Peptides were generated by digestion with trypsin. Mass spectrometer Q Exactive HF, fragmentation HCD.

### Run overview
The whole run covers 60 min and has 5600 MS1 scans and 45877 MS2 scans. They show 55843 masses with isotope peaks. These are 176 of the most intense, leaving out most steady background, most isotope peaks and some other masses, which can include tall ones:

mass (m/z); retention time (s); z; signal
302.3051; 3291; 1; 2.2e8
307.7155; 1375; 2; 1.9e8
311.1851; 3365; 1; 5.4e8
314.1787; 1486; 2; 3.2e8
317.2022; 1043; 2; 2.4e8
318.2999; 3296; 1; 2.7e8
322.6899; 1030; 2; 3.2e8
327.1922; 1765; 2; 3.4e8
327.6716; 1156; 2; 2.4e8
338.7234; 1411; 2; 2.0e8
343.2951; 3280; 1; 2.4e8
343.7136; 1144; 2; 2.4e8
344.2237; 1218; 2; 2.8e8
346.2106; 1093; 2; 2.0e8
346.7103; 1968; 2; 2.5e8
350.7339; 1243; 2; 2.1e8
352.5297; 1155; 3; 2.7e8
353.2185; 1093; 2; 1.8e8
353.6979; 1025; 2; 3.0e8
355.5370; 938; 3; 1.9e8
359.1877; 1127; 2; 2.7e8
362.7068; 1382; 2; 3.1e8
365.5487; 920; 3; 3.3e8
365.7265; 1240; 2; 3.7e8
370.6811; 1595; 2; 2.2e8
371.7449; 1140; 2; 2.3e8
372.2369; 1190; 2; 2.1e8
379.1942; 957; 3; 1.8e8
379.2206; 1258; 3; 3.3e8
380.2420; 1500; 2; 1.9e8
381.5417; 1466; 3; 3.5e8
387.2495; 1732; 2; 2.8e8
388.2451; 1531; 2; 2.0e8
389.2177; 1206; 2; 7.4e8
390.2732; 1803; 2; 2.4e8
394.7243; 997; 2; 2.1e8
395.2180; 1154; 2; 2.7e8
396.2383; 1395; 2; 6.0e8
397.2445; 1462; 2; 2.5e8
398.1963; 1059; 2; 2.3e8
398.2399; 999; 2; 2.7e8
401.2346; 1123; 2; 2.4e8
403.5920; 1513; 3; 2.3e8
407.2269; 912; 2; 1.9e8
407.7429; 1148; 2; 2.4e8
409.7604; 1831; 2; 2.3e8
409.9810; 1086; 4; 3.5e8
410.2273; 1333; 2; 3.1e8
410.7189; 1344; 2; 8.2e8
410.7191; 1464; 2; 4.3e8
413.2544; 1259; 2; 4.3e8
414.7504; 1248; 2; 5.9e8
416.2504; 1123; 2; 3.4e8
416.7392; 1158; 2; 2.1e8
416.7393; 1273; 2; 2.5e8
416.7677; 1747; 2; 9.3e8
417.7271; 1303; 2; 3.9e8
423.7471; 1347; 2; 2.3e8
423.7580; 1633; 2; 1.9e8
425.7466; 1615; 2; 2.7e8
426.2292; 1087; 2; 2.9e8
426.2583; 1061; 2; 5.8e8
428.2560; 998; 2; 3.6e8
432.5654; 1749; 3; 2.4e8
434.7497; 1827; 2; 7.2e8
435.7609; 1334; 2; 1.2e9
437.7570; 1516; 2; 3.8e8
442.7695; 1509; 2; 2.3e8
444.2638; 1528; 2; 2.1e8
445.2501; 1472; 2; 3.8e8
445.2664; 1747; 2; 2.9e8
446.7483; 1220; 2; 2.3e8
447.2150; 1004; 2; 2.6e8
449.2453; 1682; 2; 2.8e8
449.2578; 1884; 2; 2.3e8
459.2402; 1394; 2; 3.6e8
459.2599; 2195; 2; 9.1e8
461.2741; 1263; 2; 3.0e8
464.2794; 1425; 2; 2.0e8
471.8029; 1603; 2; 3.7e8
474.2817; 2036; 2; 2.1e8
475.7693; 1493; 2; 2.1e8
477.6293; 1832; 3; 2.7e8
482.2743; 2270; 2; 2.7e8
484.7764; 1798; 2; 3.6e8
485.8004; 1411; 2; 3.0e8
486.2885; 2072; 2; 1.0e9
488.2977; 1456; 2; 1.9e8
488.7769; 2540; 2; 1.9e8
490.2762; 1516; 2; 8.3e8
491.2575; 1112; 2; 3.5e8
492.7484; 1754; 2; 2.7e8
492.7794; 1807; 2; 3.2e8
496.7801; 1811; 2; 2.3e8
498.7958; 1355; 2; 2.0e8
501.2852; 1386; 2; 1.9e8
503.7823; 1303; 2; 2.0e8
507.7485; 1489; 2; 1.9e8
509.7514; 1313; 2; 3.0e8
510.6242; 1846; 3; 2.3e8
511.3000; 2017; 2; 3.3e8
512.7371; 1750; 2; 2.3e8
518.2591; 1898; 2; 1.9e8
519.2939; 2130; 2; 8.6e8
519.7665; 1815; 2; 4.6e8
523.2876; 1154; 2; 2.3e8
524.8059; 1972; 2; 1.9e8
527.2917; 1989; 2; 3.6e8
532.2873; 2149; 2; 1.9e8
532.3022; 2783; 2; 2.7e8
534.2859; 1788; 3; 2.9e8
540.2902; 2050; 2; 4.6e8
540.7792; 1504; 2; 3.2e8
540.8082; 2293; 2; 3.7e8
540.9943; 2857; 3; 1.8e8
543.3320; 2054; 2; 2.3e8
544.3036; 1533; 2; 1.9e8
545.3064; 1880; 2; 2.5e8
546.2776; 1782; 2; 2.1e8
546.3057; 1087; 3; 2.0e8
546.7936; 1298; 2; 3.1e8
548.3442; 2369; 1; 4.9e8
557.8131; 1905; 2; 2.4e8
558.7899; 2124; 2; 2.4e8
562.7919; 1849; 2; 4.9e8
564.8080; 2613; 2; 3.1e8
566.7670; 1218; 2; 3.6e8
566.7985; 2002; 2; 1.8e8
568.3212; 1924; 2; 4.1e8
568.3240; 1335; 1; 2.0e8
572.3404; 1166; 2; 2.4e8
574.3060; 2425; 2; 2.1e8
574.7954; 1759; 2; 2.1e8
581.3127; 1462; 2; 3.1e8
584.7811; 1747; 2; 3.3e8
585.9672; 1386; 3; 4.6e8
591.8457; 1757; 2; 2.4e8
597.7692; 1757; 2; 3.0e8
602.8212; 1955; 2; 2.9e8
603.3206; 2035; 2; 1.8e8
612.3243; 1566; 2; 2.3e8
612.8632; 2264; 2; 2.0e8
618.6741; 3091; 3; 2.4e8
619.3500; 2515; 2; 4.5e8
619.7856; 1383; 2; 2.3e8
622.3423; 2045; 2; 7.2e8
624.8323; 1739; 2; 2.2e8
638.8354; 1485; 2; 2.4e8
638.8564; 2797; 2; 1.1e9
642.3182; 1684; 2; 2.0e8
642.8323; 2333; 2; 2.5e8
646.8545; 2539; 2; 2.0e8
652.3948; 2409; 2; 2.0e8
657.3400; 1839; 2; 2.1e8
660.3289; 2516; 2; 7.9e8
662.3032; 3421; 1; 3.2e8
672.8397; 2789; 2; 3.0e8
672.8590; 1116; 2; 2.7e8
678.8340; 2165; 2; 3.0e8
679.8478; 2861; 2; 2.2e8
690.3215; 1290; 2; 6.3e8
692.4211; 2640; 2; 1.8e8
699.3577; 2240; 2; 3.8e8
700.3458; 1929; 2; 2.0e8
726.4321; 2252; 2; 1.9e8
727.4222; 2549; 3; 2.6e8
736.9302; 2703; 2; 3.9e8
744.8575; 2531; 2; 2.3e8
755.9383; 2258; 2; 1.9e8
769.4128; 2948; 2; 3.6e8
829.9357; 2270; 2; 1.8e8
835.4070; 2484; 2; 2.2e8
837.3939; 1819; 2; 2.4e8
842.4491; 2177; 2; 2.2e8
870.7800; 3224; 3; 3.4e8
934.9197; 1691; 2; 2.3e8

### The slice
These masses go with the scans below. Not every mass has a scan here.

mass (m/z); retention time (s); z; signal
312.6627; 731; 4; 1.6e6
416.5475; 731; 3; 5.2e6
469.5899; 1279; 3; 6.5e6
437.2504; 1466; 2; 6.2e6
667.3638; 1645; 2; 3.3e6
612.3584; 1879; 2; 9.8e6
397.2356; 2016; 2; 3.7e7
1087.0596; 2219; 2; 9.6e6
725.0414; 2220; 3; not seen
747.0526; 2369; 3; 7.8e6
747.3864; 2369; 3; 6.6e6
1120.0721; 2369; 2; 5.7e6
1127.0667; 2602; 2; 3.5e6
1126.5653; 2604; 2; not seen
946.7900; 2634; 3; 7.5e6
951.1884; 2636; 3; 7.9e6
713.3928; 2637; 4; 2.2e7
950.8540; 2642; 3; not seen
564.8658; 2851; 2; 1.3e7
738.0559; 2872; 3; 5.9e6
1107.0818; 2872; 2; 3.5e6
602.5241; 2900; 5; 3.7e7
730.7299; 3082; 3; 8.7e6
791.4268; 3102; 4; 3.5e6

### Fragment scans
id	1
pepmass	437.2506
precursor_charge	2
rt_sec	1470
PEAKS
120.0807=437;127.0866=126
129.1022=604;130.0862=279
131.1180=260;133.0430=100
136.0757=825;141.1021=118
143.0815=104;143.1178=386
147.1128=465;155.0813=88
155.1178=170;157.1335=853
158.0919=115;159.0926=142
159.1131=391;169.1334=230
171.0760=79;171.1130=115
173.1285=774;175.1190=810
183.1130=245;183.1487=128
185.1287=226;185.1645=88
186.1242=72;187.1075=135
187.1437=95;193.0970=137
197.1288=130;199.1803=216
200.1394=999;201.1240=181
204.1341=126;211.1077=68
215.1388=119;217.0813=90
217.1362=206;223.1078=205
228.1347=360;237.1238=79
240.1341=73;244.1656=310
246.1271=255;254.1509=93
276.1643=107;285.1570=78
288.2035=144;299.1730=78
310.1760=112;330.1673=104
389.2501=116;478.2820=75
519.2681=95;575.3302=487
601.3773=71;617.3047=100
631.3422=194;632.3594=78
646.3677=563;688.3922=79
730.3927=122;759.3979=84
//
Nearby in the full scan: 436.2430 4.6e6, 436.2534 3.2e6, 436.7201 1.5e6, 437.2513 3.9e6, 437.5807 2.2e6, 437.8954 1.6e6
Rank 1: NIAPGVFR, about even, 45%
Peak assignments:
a2 200.1394
y1 175.1190
y6 646.3677
y5 575.3302
immonium F 120.0807
b2 228.1347
y1-NH3 158.0919
int PGV 254.1509
b3 299.1730
y4 478.2820
b2-NH3 211.1077

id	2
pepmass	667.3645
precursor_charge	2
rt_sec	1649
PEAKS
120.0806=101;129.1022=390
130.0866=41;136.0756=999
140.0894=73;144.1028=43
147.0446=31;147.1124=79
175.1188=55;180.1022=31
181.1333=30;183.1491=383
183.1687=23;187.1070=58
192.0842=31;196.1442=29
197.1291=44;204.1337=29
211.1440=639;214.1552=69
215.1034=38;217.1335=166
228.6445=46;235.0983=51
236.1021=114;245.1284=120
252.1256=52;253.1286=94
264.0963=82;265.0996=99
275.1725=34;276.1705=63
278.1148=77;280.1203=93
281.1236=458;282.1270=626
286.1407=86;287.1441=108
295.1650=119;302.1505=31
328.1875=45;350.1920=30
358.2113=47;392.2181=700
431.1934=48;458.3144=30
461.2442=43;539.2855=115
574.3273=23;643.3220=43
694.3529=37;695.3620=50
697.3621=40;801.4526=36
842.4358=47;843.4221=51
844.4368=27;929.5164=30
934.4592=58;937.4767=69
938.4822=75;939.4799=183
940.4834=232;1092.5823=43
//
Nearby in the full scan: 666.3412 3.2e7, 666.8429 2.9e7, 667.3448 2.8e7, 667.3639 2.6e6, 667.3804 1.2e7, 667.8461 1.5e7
Rank 1: QLYQNLIAQSR, almost certain, 99%
Peak assignments:
immonium Y 136.0756
y2-NH3 245.1284
a2 214.1552
y1 175.1188
y4 461.2442
y9 1092.5823
y7 801.4526
y8 929.5164
y5 574.3273

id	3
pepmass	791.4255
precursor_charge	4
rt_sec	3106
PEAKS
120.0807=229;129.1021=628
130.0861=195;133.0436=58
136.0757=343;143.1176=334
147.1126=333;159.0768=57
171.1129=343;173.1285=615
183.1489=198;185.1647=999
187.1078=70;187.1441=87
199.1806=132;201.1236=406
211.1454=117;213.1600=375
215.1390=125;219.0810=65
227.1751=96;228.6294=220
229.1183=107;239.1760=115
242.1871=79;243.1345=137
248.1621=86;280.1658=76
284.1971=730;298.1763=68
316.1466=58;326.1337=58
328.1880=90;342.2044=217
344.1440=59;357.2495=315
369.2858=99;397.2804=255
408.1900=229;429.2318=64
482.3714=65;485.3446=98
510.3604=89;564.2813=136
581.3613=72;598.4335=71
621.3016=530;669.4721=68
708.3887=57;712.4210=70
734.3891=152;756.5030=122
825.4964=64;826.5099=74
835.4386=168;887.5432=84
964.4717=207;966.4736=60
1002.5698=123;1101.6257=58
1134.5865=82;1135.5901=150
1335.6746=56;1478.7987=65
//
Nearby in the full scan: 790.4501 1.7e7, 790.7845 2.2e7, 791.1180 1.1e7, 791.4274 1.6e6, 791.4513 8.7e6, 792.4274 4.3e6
Rank 1: VIEVDIMKDYIDHLLTYVDMSALKPLK, highly likely, 90%
Peak assignments:
a2 185.1647
y1-H2O 129.1021
b2 213.1600
immonium Y 136.0757
y1 147.1126
y3 357.2495
b3 342.2044
y1-NH3 130.0861
y9 1002.5698
y7 756.5030
y4 485.3446
int VDI 328.1880
y8 887.5432
y2-H2O 242.1871
y5 598.4335
y6 669.4721
int EVD 344.1440
int EVD-H2O 326.1337
y10 1101.6257

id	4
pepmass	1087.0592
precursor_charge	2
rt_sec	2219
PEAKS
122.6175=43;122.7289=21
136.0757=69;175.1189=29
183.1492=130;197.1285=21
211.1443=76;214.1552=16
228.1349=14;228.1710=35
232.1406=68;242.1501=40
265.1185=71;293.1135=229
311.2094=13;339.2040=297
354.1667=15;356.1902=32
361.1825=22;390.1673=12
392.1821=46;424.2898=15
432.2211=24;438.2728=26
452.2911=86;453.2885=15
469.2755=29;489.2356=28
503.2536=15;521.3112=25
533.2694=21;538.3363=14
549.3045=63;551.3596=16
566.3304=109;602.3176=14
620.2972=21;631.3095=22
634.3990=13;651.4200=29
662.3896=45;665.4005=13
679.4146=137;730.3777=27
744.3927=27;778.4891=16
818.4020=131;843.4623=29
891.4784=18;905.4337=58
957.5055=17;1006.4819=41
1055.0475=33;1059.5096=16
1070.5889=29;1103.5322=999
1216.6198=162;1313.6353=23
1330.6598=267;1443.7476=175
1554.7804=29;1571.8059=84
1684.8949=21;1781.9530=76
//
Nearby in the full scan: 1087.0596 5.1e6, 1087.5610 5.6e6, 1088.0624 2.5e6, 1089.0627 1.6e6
Rank 1: YEVPIQLNLPTSPTSTAEGR, almost certain, 99%
Peak assignments:
y11 1103.5322
int PIQ 339.2040
y13 1330.6598
b2 293.1135
y14 1443.7476
y12 1216.6198
int PIQLNL 679.4146
y8 818.4020
int PI-CO 183.1492
int PIQLN 566.3304
int PIQL 452.2911
y15 1571.8059
y17 1781.9530
int PI 211.1443
a2 265.1185
immonium Y 136.0757
y2 232.1406
y9 905.4337
b3 392.1821
y10 1006.4819
int IQ 242.1501
b9 1070.5889
y1 175.1189
y15-NH3 1554.7804
int IQLN 469.2755
b7 843.4623
b4 489.2356
b6 730.3777
int VPIQ 438.2728
y4 432.2211
y13-NH3 1313.6353
y3 361.1825
int VP 197.1285
y5 533.2694
y6 620.2972
y16 1684.8949
y17++ 891.4784
b8 957.5055
int IQ-CO 214.1552
b5 602.3176
int LN 228.1349

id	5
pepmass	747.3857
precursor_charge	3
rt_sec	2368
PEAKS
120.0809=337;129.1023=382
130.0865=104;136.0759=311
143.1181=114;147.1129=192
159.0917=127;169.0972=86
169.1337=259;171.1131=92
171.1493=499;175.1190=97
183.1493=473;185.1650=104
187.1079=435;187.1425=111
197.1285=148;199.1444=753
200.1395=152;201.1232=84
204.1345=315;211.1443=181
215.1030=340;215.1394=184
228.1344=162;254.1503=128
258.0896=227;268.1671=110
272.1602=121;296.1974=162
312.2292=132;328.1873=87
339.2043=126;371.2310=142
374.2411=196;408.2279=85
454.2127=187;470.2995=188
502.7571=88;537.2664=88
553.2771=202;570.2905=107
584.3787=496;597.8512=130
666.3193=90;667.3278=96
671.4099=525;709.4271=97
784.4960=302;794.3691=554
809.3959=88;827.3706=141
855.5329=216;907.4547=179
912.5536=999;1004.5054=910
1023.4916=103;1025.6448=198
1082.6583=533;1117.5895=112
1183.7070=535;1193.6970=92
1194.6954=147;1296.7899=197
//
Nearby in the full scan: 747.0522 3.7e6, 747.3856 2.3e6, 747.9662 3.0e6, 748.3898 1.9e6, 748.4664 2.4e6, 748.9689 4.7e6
Rank 1: DVLGANPC[Carbamidomethyl]PVVIPIGAEENFK picked at isotope +1, almost certain, 99%
Peak assignments:
y9 1004.5054
y7 794.3691
a2 187.1079
y1-H2O 129.1023
b2 215.1030
immonium F 120.0809
int PC[Carbamidomethyl]PVV 553.2771
y1 147.1129
int PC[Carbamidomethyl]PV 454.2127
y8 907.4547
int PVV 296.1974
b8 827.3706
int VVI 312.2292
int PIGA 339.2043
y10 1117.5895
int PIG 268.1671
b6 570.2905
y1-NH3 130.0865
b10 1023.4916
y4 537.2664
y9++ 502.7571
b3 328.1873
y3 408.2279

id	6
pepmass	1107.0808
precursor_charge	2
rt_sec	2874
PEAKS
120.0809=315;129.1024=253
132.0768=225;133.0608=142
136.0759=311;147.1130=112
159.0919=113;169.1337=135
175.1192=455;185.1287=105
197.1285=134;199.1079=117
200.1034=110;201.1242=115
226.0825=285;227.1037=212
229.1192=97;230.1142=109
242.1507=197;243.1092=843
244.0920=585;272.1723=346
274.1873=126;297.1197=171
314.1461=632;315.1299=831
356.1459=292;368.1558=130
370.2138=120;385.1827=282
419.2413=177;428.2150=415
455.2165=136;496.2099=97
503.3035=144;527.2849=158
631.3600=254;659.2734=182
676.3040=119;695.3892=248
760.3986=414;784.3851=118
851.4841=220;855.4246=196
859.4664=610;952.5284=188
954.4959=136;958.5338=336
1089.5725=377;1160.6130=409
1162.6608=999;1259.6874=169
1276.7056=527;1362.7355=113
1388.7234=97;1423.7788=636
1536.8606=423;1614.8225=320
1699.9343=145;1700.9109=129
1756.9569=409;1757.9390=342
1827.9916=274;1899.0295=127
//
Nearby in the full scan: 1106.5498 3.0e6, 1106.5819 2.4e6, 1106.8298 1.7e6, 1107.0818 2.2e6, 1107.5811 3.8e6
Rank 1: NQAAAGYLFNPLTGVYLFPR picked at isotope +1, almost certain, 99%
Peak assignments:
y10 1162.6608
b2 243.1092
y12 1423.7788
b3 314.1461
y11 1276.7056
y1 175.1192
y13 1536.8606
y15 1756.9569
y2 272.1723
immonium F 120.0809
immonium Y 136.0759
b2-NH3 226.0825
b4 385.1827
y16 1827.9916
y5 695.3892
y7 851.4841
y8 952.5284
b7-NH3 659.2734
y3 419.2413
b3-NH3 297.1197
y11-NH3 1259.6874
y14 1699.9343
b4-NH3 368.1558
y17 1899.0295
b7 676.3040
int QA 200.1034
b6-NH3 496.2099

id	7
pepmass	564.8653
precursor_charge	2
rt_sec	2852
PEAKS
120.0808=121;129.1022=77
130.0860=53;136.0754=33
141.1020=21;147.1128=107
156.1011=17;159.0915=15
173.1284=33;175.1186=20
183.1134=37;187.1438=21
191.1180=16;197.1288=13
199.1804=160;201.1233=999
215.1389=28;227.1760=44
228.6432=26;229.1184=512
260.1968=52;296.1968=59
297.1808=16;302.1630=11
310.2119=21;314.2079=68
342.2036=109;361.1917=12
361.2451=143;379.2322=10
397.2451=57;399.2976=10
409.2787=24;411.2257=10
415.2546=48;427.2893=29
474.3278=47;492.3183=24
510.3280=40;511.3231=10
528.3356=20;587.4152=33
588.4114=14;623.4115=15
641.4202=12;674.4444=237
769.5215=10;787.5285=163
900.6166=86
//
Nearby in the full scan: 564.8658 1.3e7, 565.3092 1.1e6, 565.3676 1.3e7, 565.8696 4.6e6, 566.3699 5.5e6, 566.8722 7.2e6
Rank 1: DLLISLITLK, about even, 50%; or DLIISLITLK, about even, 50%
These differ only by I and L, which have the same mass.
Peak assignments, assuming the first:
a2 201.1233
b2 229.1184
y6 674.4444
y7 787.5285
int LL-CO 199.1804
y3 361.2451
b3 342.2036
y1 147.1128
y8 900.6166
y1-H2O 129.1022
a3 314.2079
y1-NH3 130.0860
y2 260.1968
int SLIT 415.2546
y4 474.3278
int LL 227.1760
y5 587.4152
int LLIS 427.2893
int IT 215.1389
int IT-CO 187.1438
int IT-H2O 197.1288
y7-H2O 769.5215

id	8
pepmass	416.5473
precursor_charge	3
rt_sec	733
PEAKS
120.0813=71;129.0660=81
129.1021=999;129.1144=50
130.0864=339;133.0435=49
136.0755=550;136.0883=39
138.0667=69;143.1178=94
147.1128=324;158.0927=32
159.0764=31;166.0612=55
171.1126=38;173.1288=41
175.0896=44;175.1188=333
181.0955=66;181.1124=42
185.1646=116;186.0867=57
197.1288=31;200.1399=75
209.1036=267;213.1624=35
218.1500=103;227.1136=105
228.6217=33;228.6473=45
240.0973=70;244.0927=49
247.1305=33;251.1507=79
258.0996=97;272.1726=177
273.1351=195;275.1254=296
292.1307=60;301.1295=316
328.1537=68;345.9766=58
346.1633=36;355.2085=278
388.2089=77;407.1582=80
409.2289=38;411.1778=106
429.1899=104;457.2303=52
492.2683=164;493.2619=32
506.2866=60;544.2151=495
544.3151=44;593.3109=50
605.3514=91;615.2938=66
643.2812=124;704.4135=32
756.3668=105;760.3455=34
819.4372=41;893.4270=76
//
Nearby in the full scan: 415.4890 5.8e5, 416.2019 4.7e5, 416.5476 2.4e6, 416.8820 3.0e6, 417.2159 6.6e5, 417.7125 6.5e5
Rank 1: HYQDVLHHAK, almost certain, 99%
Peak assignments:
y1-H2O 129.1021
immonium Y 136.0755
b4 544.2151
y1-NH3 130.0864
y1 147.1128
b2 301.1295
int HH 275.1254
y3 355.2085
int HA 209.1036
a2 273.1351
y4 492.2683
b5 643.2812
b3-H2O 411.1778
b6 756.3668
b3 429.1899
y2 218.1500
y5 605.3514
int YQD 407.1582
int LH 251.1507
int LHH 388.2089
b7 893.4270
y2-H2O 200.1399
int YQ 292.1307
int QD 244.0927
int HHA 346.1633
int HH-CO 247.1305
y6 704.4135

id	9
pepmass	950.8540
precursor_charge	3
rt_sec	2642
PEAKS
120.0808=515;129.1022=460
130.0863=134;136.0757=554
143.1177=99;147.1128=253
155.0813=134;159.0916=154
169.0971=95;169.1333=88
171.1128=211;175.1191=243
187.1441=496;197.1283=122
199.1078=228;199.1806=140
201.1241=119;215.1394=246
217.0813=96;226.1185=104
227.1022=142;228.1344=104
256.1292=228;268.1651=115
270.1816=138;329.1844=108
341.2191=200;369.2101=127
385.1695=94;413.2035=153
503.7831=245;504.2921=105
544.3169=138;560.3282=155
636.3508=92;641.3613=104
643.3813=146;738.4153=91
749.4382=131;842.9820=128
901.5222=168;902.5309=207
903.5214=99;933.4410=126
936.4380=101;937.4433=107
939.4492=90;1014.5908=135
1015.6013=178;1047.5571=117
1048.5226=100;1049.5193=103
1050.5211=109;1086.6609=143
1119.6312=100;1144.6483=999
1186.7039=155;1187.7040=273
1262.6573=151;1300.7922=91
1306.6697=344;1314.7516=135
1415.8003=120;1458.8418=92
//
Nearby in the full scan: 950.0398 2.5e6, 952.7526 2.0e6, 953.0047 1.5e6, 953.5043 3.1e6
Rank 1: LLFRPGGHGALIENLNDLDADVIFIK, about even, 60%
Peak assignments:
immonium F 120.0808
y1-H2O 129.1022
y1 147.1128
b10++ 503.7831
y9-H2O 1015.6013
b11++ 560.3282
y11 1262.6573
a2 199.1806
y1-NH3 130.0863
b16-H2O++ 842.9820
b11 1119.6312
b14++ 738.4153

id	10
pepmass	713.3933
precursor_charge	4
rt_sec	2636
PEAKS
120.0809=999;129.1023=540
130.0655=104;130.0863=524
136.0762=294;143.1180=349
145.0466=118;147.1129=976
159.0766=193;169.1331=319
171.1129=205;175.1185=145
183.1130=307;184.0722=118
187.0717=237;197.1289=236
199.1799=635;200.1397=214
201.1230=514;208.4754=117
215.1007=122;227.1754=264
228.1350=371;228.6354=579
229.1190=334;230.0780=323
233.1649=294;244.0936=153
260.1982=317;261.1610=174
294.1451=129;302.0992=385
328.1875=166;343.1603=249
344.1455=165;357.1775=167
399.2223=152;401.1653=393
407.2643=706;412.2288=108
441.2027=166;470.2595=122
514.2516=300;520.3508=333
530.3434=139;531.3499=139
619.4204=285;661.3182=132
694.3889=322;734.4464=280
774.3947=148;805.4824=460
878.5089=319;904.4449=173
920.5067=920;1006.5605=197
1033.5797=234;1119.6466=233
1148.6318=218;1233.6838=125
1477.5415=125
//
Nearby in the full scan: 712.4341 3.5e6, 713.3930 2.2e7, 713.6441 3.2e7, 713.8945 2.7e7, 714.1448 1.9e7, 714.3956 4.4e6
Rank 1: LLFRPGGHGALIENLNDLDADVIFIK, almost certain, 99%
Peak assignments:
immonium F 120.0809
y1 147.1129
y8 920.5067
y3 407.2643
a2 199.1799
y1-H2O 129.1023
y1-NH3 130.0863
int DL-CO 201.1230
y7 805.4824
int DADV 401.1653
int DAD 302.0992
int NL 228.1350
int DL 229.1190
y4 520.3508
int ND 230.0780
b8 878.5089
y2 260.1982
int LF-CO 233.1649
y5 619.4204
y6 734.4464
b2 227.1754
int LND 343.1603
int DA 187.0717
y9 1033.5797
b11 1119.6466
y10 1148.6318
int NL-CO 200.1397
b10 1006.5605
int DA-CO 159.0766
int LF 261.1610
int IEN 357.1775
int DVI 328.1875
int DLD 344.1455
int EN 244.0936
int ADVI 399.2223
y22+++ 774.3947
b4 530.3434
int DV 215.1007
int LIEN 470.2595

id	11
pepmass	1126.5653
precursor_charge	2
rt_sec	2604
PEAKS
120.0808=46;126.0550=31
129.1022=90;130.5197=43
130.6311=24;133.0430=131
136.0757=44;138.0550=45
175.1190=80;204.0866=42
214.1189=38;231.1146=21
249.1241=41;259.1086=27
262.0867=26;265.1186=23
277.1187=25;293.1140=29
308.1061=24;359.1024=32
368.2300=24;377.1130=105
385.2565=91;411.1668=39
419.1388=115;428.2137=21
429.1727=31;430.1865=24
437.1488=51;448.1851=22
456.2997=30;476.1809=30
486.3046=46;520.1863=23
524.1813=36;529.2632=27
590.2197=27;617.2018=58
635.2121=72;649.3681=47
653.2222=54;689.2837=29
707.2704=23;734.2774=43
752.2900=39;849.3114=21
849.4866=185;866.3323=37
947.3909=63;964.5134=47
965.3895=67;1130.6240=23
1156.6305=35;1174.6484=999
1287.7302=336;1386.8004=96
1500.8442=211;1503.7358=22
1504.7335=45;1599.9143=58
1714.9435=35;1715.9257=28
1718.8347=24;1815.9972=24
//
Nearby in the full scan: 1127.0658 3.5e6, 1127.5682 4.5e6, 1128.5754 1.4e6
Rank 1: EFC[Carbamidomethyl]TDVNVIPIDSIYTPIR, almost certain, 99%
Peak assignments:
y10 1174.6484
y11 1287.7302
y13 1500.8442
y7 849.4866
immonium C(cam) 133.0430
b3-H2O 419.1388
int C[Carbamidomethyl]TD 377.1130
y12 1386.8004
y3 385.2565
y1 175.1190
b5-H2O 635.2121
b8-H2O 947.3909
y14 1599.9143
b5 653.2222
b3 437.1488
y5 649.3681
y8 964.5134
y4 486.3046
immonium F 120.0808
immonium Y 136.0757
b6-H2O 734.2774
a2 249.1241
b6 752.2900
int VN 214.1189
b7 866.3323
int FC[Carbamidomethyl]TD 524.1813
y15 1714.9435
y10-H2O 1156.6305
int C[Carbamidomethyl]TD-H2O 359.1024
int C[Carbamidomethyl]TDV 476.1809
b2-H2O 259.1086
int C[Carbamidomethyl]T 262.0867
b2 277.1187
y16 1815.9972
y3-NH3 368.2300
int FC[Carbamidomethyl] 308.1061
b4-H2O 520.1863
int YT 265.1186
int DVNV 428.2137
b7-NH3 849.3114

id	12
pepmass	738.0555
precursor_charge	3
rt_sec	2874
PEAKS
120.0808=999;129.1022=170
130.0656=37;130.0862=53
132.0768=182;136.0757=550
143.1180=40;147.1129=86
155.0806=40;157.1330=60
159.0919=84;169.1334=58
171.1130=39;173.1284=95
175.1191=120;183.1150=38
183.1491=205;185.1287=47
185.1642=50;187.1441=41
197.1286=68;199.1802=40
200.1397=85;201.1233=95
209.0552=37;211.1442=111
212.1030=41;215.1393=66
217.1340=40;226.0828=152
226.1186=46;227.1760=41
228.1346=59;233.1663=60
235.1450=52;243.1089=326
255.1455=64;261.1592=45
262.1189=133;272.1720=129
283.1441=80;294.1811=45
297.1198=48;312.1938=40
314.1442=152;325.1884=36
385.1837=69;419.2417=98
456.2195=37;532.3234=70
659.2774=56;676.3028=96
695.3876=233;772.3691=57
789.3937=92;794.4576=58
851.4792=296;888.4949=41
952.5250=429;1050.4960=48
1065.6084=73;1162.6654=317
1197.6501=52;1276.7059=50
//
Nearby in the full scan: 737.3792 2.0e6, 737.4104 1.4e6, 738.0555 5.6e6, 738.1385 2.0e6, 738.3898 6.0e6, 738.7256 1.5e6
Rank 1: NQAAAGYLFNPLTGVYLFPR, almost certain, 99%
Peak assignments:
immonium F 120.0808
immonium Y 136.0757
y8 952.5250
b2 243.1089
y10 1162.6654
y7 851.4792
y5 695.3876
int PL-CO 183.1491
b3 314.1442
b2-NH3 226.0828
int FN 262.1189
y2 272.1720
y1 175.1191
int PL 211.1442
y3 419.2417
b7 676.3028
b8 789.3937
y9 1065.6084
y4 532.3234
b4 385.1837
int LT-H2O 197.1286
int LT 215.1393
y2-NH3 255.1455
int LF-CO 233.1663
y6 794.4576
b8-NH3 772.3691
b7-NH3 659.2774
y11 1276.7059
b3-NH3 297.1198
b10 1050.4960
int LF 261.1592
int PLT-H2O 294.1811
int LT-CO 187.1441
int NP 212.1030
int PLT 312.1938
b5 456.2195
int NPL 325.1884

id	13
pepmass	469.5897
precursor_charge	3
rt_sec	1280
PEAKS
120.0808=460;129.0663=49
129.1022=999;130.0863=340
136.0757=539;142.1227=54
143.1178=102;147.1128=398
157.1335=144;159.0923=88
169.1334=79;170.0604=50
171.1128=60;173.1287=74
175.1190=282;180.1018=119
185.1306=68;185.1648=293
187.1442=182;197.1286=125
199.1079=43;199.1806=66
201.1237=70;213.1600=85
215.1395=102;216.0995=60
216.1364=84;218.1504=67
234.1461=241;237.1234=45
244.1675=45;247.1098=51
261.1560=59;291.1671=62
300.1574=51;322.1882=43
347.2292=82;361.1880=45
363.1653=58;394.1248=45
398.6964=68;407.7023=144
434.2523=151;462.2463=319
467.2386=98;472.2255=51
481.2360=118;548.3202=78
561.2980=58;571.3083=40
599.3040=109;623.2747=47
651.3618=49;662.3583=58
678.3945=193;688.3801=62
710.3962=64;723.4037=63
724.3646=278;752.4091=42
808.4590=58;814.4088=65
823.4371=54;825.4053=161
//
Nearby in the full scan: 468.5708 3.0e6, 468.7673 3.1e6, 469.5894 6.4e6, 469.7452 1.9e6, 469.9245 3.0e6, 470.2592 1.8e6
Rank 1: RGTFHTNFVLSK, almost certain, 99%
Peak assignments:
y1-H2O 129.1022
immonium F 120.0808
y1 147.1128
y1-NH3 130.0863
b4 462.2463
y2 234.1461
a4 434.2523
b7++ 407.7023
b8++ 481.2360
b5 599.3040
y4-NH3++ 215.1395
y2-H2O 216.1364
y3 347.2292
b7-H2O++ 398.6964
y7 808.4590
int TNF 363.1653
b5++ 300.1574
b8-H2O++ 472.2255
int NFV 361.1880
a5 571.3083

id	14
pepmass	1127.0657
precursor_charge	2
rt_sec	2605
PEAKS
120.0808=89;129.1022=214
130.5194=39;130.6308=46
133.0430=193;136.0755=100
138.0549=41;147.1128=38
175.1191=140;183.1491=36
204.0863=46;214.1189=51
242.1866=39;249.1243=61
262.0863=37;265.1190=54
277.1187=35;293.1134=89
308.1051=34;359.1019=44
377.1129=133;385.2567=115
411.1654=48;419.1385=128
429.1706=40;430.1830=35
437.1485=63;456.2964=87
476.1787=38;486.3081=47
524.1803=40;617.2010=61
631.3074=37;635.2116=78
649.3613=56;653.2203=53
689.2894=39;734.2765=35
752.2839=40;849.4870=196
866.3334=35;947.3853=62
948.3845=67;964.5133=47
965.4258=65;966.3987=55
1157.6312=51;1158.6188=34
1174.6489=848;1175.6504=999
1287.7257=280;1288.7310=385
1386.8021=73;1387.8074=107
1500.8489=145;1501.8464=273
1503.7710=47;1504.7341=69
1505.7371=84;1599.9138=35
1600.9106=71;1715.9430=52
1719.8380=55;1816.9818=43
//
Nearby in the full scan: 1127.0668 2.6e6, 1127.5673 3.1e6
Rank 1: EFC[Carbamidomethyl]TDVNVIPIDSIYTPIR picked at isotope +1, highly likely, 90%; or EFC[Carbamidomethyl]TDVN[Deamidated]VIPIDSIYTPIR, less likely, 5%
A deamidated peptide is hard to tell from a heavier isotope of the unmodified one.
Peak assignments, assuming the first:
y10 13C 1175.6504
y10 1174.6489
y11 13C 1288.7310
y11 1287.7257
y13 13C 1501.8464
y7 849.4870
immonium C(cam) 133.0430
y13 1500.8489
y1 175.1191
int C[Carbamidomethyl]TD 377.1129
b3-H2O 419.1385
y3 385.2567
y12 13C 1387.8074
immonium Y 136.0755
immonium F 120.0808
b5-H2O 635.2116
y12 1386.8021
y14 13C 1600.9106
b8-NH3 948.3845
b3 437.1485
b8-H2O 947.3853
a2 249.1243
y5 649.3613
int YT 265.1190
b5 653.2203
int VN 214.1189
y10-NH3 1157.6312
y8 964.5133
y4 486.3081
int C[Carbamidomethyl]TD-H2O 359.1019
int FC[Carbamidomethyl]TD 524.1803
b6 752.2839
int C[Carbamidomethyl]TDV 476.1787
int C[Carbamidomethyl]T 262.0863
b6-H2O 734.2765
y14 1599.9138
b2 277.1187
b7 866.3334
int FC[Carbamidomethyl] 308.1051

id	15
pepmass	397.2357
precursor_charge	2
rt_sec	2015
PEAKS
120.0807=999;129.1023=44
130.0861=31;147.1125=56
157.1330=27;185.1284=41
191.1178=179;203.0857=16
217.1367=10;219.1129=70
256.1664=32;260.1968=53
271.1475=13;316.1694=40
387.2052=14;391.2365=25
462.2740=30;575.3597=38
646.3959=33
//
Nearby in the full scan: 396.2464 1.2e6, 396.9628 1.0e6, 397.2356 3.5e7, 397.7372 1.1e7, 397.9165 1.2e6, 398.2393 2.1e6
Rank 1: FALAMLK, almost certain, 99%
Peak assignments:
immonium F 120.0807
a2 191.1178
b2 219.1129
y1 147.1125
y2 260.1968
y1-H2O 129.1023
int AL 185.1284
int LAM 316.1694
y5 575.3597
y6 646.3959
int ALA 256.1664
y1-NH3 130.0861
y4 462.2740
int AL-CO 157.1330
y3 391.2365
int AM 203.0857
int ALAM 387.2052

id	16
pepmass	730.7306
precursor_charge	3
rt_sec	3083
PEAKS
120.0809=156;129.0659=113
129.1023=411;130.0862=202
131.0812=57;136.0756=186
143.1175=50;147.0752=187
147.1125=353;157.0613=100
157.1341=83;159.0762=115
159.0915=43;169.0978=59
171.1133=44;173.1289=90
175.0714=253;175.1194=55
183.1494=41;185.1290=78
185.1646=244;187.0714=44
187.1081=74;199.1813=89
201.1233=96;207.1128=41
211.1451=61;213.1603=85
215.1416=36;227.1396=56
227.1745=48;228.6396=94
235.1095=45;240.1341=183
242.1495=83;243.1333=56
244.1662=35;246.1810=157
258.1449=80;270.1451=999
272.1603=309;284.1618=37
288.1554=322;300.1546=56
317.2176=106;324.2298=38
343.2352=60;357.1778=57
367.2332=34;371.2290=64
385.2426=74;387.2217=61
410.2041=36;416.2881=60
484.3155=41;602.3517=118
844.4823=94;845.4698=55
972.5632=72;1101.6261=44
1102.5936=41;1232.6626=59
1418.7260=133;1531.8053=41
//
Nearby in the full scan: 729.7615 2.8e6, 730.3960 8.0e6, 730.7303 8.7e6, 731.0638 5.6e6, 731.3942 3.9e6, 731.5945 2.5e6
Rank 1: SSLVSALLGEMEKLEGEVAVK picked at isotope +1, almost certain, 99%
Peak assignments:
b3-H2O 270.1451
y1-H2O 129.1023
y1 147.1125
b3 288.1554
int SAL 272.1603
b2 175.0714
int LV-CO 185.1646
y1-NH3 130.0862
a2 147.0752
int EK-H2O 240.1341
y2 246.1810
y13 1418.7260
y6 602.3517
int SA 159.0762
y3 317.2176
b2-H2O 157.0613
int SL 201.1233
y8 844.4823
int SL-CO 173.1289
int LL-CO 199.1813
int LV 213.1603
int AL-CO 157.1341
int EK 258.1449
int AL 185.1290
int VS 187.1081
int SALL 385.2426
y9 972.5632
int EKL 371.2290
b4 387.2217
y4 416.2881
int VS-H2O 169.0978
y11 1232.6626
int GEVA 357.1778
int SA-CO 131.0812
int LE 243.1333
int LGE 300.1546
int LG-CO 143.1175
int LL 227.1745
y10 1101.6261
int GE 187.0714
int LG 171.1133
y14 1531.8053

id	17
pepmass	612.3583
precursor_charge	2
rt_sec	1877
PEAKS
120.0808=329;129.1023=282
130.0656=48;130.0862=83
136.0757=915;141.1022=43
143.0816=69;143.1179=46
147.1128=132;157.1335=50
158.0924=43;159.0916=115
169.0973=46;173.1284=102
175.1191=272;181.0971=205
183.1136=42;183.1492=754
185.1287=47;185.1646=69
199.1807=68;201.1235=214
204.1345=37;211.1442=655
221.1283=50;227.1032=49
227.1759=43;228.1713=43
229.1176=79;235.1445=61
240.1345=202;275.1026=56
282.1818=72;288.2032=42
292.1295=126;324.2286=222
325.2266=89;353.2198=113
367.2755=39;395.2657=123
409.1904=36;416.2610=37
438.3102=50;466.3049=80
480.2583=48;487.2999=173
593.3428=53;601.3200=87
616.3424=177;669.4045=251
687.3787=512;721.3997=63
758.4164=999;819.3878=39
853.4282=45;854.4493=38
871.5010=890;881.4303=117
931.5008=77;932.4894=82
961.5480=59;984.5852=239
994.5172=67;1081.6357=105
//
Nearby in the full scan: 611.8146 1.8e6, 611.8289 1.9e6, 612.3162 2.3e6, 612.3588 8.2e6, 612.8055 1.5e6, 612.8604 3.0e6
Rank 1: AAPLLAAEAQLR, almost certain, 99%
Peak assignments:
y7 758.4164
y8 871.5010
y6 687.3787
y1 175.1191
y9 984.5852
int PLL 324.2286
b3 240.1345
y5 616.3424
y4 487.2999
int APLL 395.2657
b4 353.2198
y10 1081.6357
a4 325.2266
b5 466.3049
int APL 282.1818
b2 143.0816
a5 438.3102
y1-NH3 158.0924
y2 288.2032
y3 416.2610

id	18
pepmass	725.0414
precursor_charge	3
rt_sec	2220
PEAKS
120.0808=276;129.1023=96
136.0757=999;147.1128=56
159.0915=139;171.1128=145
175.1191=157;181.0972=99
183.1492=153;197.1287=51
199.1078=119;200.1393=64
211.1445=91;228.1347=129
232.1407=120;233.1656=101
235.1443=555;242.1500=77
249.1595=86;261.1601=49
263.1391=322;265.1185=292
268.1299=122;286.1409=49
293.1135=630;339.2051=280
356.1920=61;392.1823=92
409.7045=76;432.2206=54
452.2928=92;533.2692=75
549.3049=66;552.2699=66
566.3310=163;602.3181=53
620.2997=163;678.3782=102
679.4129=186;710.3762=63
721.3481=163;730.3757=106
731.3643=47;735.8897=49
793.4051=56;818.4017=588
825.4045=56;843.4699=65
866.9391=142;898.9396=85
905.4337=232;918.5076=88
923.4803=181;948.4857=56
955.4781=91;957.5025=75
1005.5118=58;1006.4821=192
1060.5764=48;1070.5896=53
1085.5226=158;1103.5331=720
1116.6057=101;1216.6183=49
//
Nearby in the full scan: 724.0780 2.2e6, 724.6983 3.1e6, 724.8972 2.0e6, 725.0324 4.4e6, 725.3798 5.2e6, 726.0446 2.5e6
Same neutral mass as scan 4, at another charge and at about the same time. Recurring here: scan 4's y4, y5, y6, y8, y9, y10, y11 and y12.
Rank 1: YEVPIQLNLPTSPTSTAEGR, almost certain, 99%
Peak assignments:
immonium Y 136.0757
y11 1103.5331
b2 293.1135
y8 818.4017
a2 265.1185
int PIQ 339.2051
y9 905.4337
y10 1006.4821
int PIQLNL 679.4129
y7 721.3481
y6 620.2997
int PIQLN 566.3310
y11-H2O 1085.5226
y1 175.1191
int PI-CO 183.1492
int PT-CO 171.1128
int LN 228.1347
int PTS-H2O 268.1299
y2 232.1407
int PT 199.1078
b6 730.3757
y3++ 181.0972
b3 392.1823
int PI 211.1445
int IQ 242.1500
y8++ 409.7045
y5 533.2692
b8 957.5025
y11++ 552.2699
b7 843.4699
int LN-CO 200.1393
int QLN 356.1920
y4 432.2206
b9 1070.5896
b5 602.3181
int VP 197.1287
y12 1216.6183
int PTS 286.1409

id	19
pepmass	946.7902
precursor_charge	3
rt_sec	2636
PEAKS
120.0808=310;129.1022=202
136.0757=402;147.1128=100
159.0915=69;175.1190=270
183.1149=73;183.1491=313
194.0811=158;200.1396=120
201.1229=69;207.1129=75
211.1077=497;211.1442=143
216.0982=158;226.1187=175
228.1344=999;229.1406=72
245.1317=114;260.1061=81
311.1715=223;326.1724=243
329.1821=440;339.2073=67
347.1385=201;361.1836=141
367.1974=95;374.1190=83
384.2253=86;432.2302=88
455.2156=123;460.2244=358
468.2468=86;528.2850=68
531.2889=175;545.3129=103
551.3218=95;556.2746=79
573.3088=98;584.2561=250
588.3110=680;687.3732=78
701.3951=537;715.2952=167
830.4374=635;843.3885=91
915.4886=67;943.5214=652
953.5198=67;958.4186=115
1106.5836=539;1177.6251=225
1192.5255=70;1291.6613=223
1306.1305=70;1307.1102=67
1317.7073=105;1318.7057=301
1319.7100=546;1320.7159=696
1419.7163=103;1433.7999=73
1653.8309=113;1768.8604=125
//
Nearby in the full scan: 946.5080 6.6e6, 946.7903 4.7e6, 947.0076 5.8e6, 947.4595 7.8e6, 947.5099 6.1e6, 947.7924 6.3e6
Rank 1: VQPLDEEMKDSFQNAYLELGGLGER, almost certain, 99%
Peak assignments:
b2 228.1344
y6 588.3110
y9 943.5214
y8 830.4374
y10 1106.5836
y7 701.3951
b2-NH3 211.1077
immonium Y 136.0757
int PL-CO 183.1491
immonium F 120.0808
y1 175.1190
int PLDEE 584.2561
int PLD 326.1724
y11 1177.6251
y12 1291.6613
int QP 226.1187
y5 531.2889
int PLDEEM 715.2952
int PL 211.1442
y3 361.1836
y16 1768.8604
int PLDE 455.2156
a2 200.1396
y15 1653.8309
y13 1419.7163
int DEE 374.1190
y23++ 1306.1305
Likely co-fragmented peptide: LSQMLPQLEALDAIGYK (2+), giving y1 147.1128, b2 201.1229, b3 329.1821, y3 367.1974, b4 460.2244, y5 551.3218, b5 573.3088, y12 1317.7073

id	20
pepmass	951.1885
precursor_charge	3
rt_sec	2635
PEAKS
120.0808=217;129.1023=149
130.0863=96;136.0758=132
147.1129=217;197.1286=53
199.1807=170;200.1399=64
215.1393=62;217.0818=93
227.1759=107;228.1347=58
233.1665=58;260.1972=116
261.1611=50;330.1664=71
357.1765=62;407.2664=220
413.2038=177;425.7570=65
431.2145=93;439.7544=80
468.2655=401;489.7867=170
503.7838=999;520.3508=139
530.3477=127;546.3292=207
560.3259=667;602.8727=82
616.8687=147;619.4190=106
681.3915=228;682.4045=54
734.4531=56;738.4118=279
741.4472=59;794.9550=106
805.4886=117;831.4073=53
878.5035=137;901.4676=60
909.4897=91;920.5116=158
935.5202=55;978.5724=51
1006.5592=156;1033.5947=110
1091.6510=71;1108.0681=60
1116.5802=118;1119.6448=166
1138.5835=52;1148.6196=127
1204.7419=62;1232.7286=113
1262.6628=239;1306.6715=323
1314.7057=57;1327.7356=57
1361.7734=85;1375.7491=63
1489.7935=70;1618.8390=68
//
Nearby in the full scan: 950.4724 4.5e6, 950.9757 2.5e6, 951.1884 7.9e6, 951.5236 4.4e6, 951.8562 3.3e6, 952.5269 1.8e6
Rank 1: LLFRPGGHGALIENLNDLDADVIFIK picked at isotope +1, almost certain, 99%
Peak assignments:
b10++ 503.7838
b11++ 560.3259
b9++ 468.2655
b14++ 738.4118
y11 1262.6628
b13++ 681.3915
y3 407.2664
immonium F 120.0808
y1 147.1129
a2 199.1807
b11 1119.6448
y8 920.5116
b10 1006.5592
y1-H2O 129.1023
b12++ 616.8687
y4 520.3508
b8 878.5035
b4 530.3477
y10 1148.6196
b21++ 1116.5802
y7 805.4886
y2 260.1972
b12 1232.7286
y9 1033.5947
b2 227.1759
y5 619.4190
b15++ 794.9550
y1-NH3 130.0863
b17++ 909.4897
b13 1361.7734
b8++ 439.7544
a11 1091.6510
y13 1489.7935
y14 1618.8390
int NL-CO 200.1399
y12 1375.7491
a12 1204.7419
int IEN 357.1765
b21-NH3++ 1108.0681
b7 741.4472
int LF-CO 233.1665
int NL 228.1347
y6 734.4531
b9 935.5202
a10 978.5724
int LF 261.1611

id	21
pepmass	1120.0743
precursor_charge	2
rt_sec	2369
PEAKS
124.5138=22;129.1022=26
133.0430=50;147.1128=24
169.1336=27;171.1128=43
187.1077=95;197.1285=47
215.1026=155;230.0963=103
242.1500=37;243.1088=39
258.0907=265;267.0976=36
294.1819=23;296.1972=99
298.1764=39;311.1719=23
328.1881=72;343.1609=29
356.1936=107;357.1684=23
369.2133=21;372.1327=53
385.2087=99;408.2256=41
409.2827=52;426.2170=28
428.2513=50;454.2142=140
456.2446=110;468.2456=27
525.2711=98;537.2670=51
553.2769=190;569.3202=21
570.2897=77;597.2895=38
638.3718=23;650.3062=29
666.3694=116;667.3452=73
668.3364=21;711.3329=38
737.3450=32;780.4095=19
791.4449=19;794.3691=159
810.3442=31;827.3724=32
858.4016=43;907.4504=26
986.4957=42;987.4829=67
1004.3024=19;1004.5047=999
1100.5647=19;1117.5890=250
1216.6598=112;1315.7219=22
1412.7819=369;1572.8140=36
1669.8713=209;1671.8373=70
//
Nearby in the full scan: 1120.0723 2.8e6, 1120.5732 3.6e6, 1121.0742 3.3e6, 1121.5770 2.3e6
Rank 1: DVLGANPC[Carbamidomethyl]PVVIPIGAEENFK, almost certain, 99%
Peak assignments:
y9 1004.5047
y13 1412.7819
int PC[Carbamidomethyl] 258.0907
y10 1117.5890
y15 1669.8713
int PC[Carbamidomethyl]PVV 553.2769
y7 794.3691
b2 215.1026
int PC[Carbamidomethyl]PV 454.2142
int PC[Carbamidomethyl]PVVI 666.3694
y11 1216.6598
b5 456.2446
int LGAN 356.1936
int PC[Carbamidomethyl]-CO 230.0963
b4 385.2087
int PVV 296.1972
a2 187.1077
b6 570.2897
b7 667.3452
b3 328.1881
y9-NH3 987.4829
int NPC[Carbamidomethyl] 372.1327
int PVVI 409.2827
y4 537.2670
immonium C(cam) 133.0430
a5 428.2513
int PV 197.1285
int LG 171.1128
y9-H2O 986.4957
y3 408.2256
int GAN 243.1088
int PIGAEE 597.2895
int LGA 242.1500
y14 1572.8140
y6 737.3450
b8 827.3724
b8-NH3 810.3442
int PIGAE 468.2456
int PV-CO 169.1336
y1-H2O 129.1022
y8 907.4504
y1 147.1128
y2 294.1819
y12 1315.7219
y10-NH3 1100.5647

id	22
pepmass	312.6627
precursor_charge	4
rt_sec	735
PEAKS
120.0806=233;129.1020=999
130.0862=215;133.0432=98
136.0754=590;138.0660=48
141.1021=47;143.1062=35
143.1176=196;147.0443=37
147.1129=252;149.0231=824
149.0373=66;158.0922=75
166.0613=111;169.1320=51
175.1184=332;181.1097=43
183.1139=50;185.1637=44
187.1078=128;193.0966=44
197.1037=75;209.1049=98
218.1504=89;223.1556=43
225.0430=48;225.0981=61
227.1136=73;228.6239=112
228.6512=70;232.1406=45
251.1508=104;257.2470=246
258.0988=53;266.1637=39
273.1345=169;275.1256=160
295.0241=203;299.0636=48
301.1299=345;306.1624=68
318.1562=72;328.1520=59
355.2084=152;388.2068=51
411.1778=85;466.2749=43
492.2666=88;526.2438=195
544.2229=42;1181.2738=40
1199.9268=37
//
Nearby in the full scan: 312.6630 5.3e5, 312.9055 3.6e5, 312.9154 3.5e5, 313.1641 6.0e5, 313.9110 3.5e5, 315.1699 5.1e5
Same neutral mass as scan 8, at another charge and at about the same time. Recurring here: that scan's b2, y1, y2, y3 and y4.
Rank 1: HYQDVLHHAK, almost certain, 99%
Peak assignments:
y1-H2O 129.1020
immonium Y 136.0754
b2 301.1299
y1 147.1129
y1-NH3 130.0862
a2 273.1345
y3 355.2084
y2 218.1504
y4 492.2666
b3-H2O 411.1778
int LHH 388.2068

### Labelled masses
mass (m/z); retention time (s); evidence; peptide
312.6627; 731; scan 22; HYQDVLHHAK
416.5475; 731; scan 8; HYQDVLHHAK
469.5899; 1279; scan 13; RGTFHTNFVLSK
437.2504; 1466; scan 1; NIAPGVFR (only a guess)
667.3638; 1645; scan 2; QLYQNLIAQSR
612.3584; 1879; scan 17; AAPLLAAEAQLR
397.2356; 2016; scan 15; FALAMLK
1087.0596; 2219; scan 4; YEVPIQLNLPTSPTSTAEGR
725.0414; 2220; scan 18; YEVPIQLNLPTSPTSTAEGR
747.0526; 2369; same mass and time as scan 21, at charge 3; DVLGANPC[Carbamidomethyl]PVVIPIGAEENFK
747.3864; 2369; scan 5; DVLGANPC[Carbamidomethyl]PVVIPIGAEENFK picked at isotope +1
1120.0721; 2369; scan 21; DVLGANPC[Carbamidomethyl]PVVIPIGAEENFK
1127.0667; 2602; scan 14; EFC[Carbamidomethyl]TDVNVIPIDSIYTPIR picked at isotope +1
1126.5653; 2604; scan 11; EFC[Carbamidomethyl]TDVNVIPIDSIYTPIR
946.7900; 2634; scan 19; VQPLDEEMKDSFQNAYLELGGLGER
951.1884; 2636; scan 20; LLFRPGGHGALIENLNDLDADVIFIK picked at isotope +1
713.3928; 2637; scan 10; LLFRPGGHGALIENLNDLDADVIFIK
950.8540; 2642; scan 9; LLFRPGGHGALIENLNDLDADVIFIK (uncertain)
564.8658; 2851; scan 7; DLLISLITLK (I or L uncertain)
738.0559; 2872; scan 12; NQAAAGYLFNPLTGVYLFPR
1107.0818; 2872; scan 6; NQAAAGYLFNPLTGVYLFPR picked at isotope +1
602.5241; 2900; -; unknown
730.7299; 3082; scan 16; SSLVSALLGEMEKLEGEVAVK picked at isotope +1
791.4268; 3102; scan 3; VIEVDIMKDYIDHLLTYVDMSALKPLK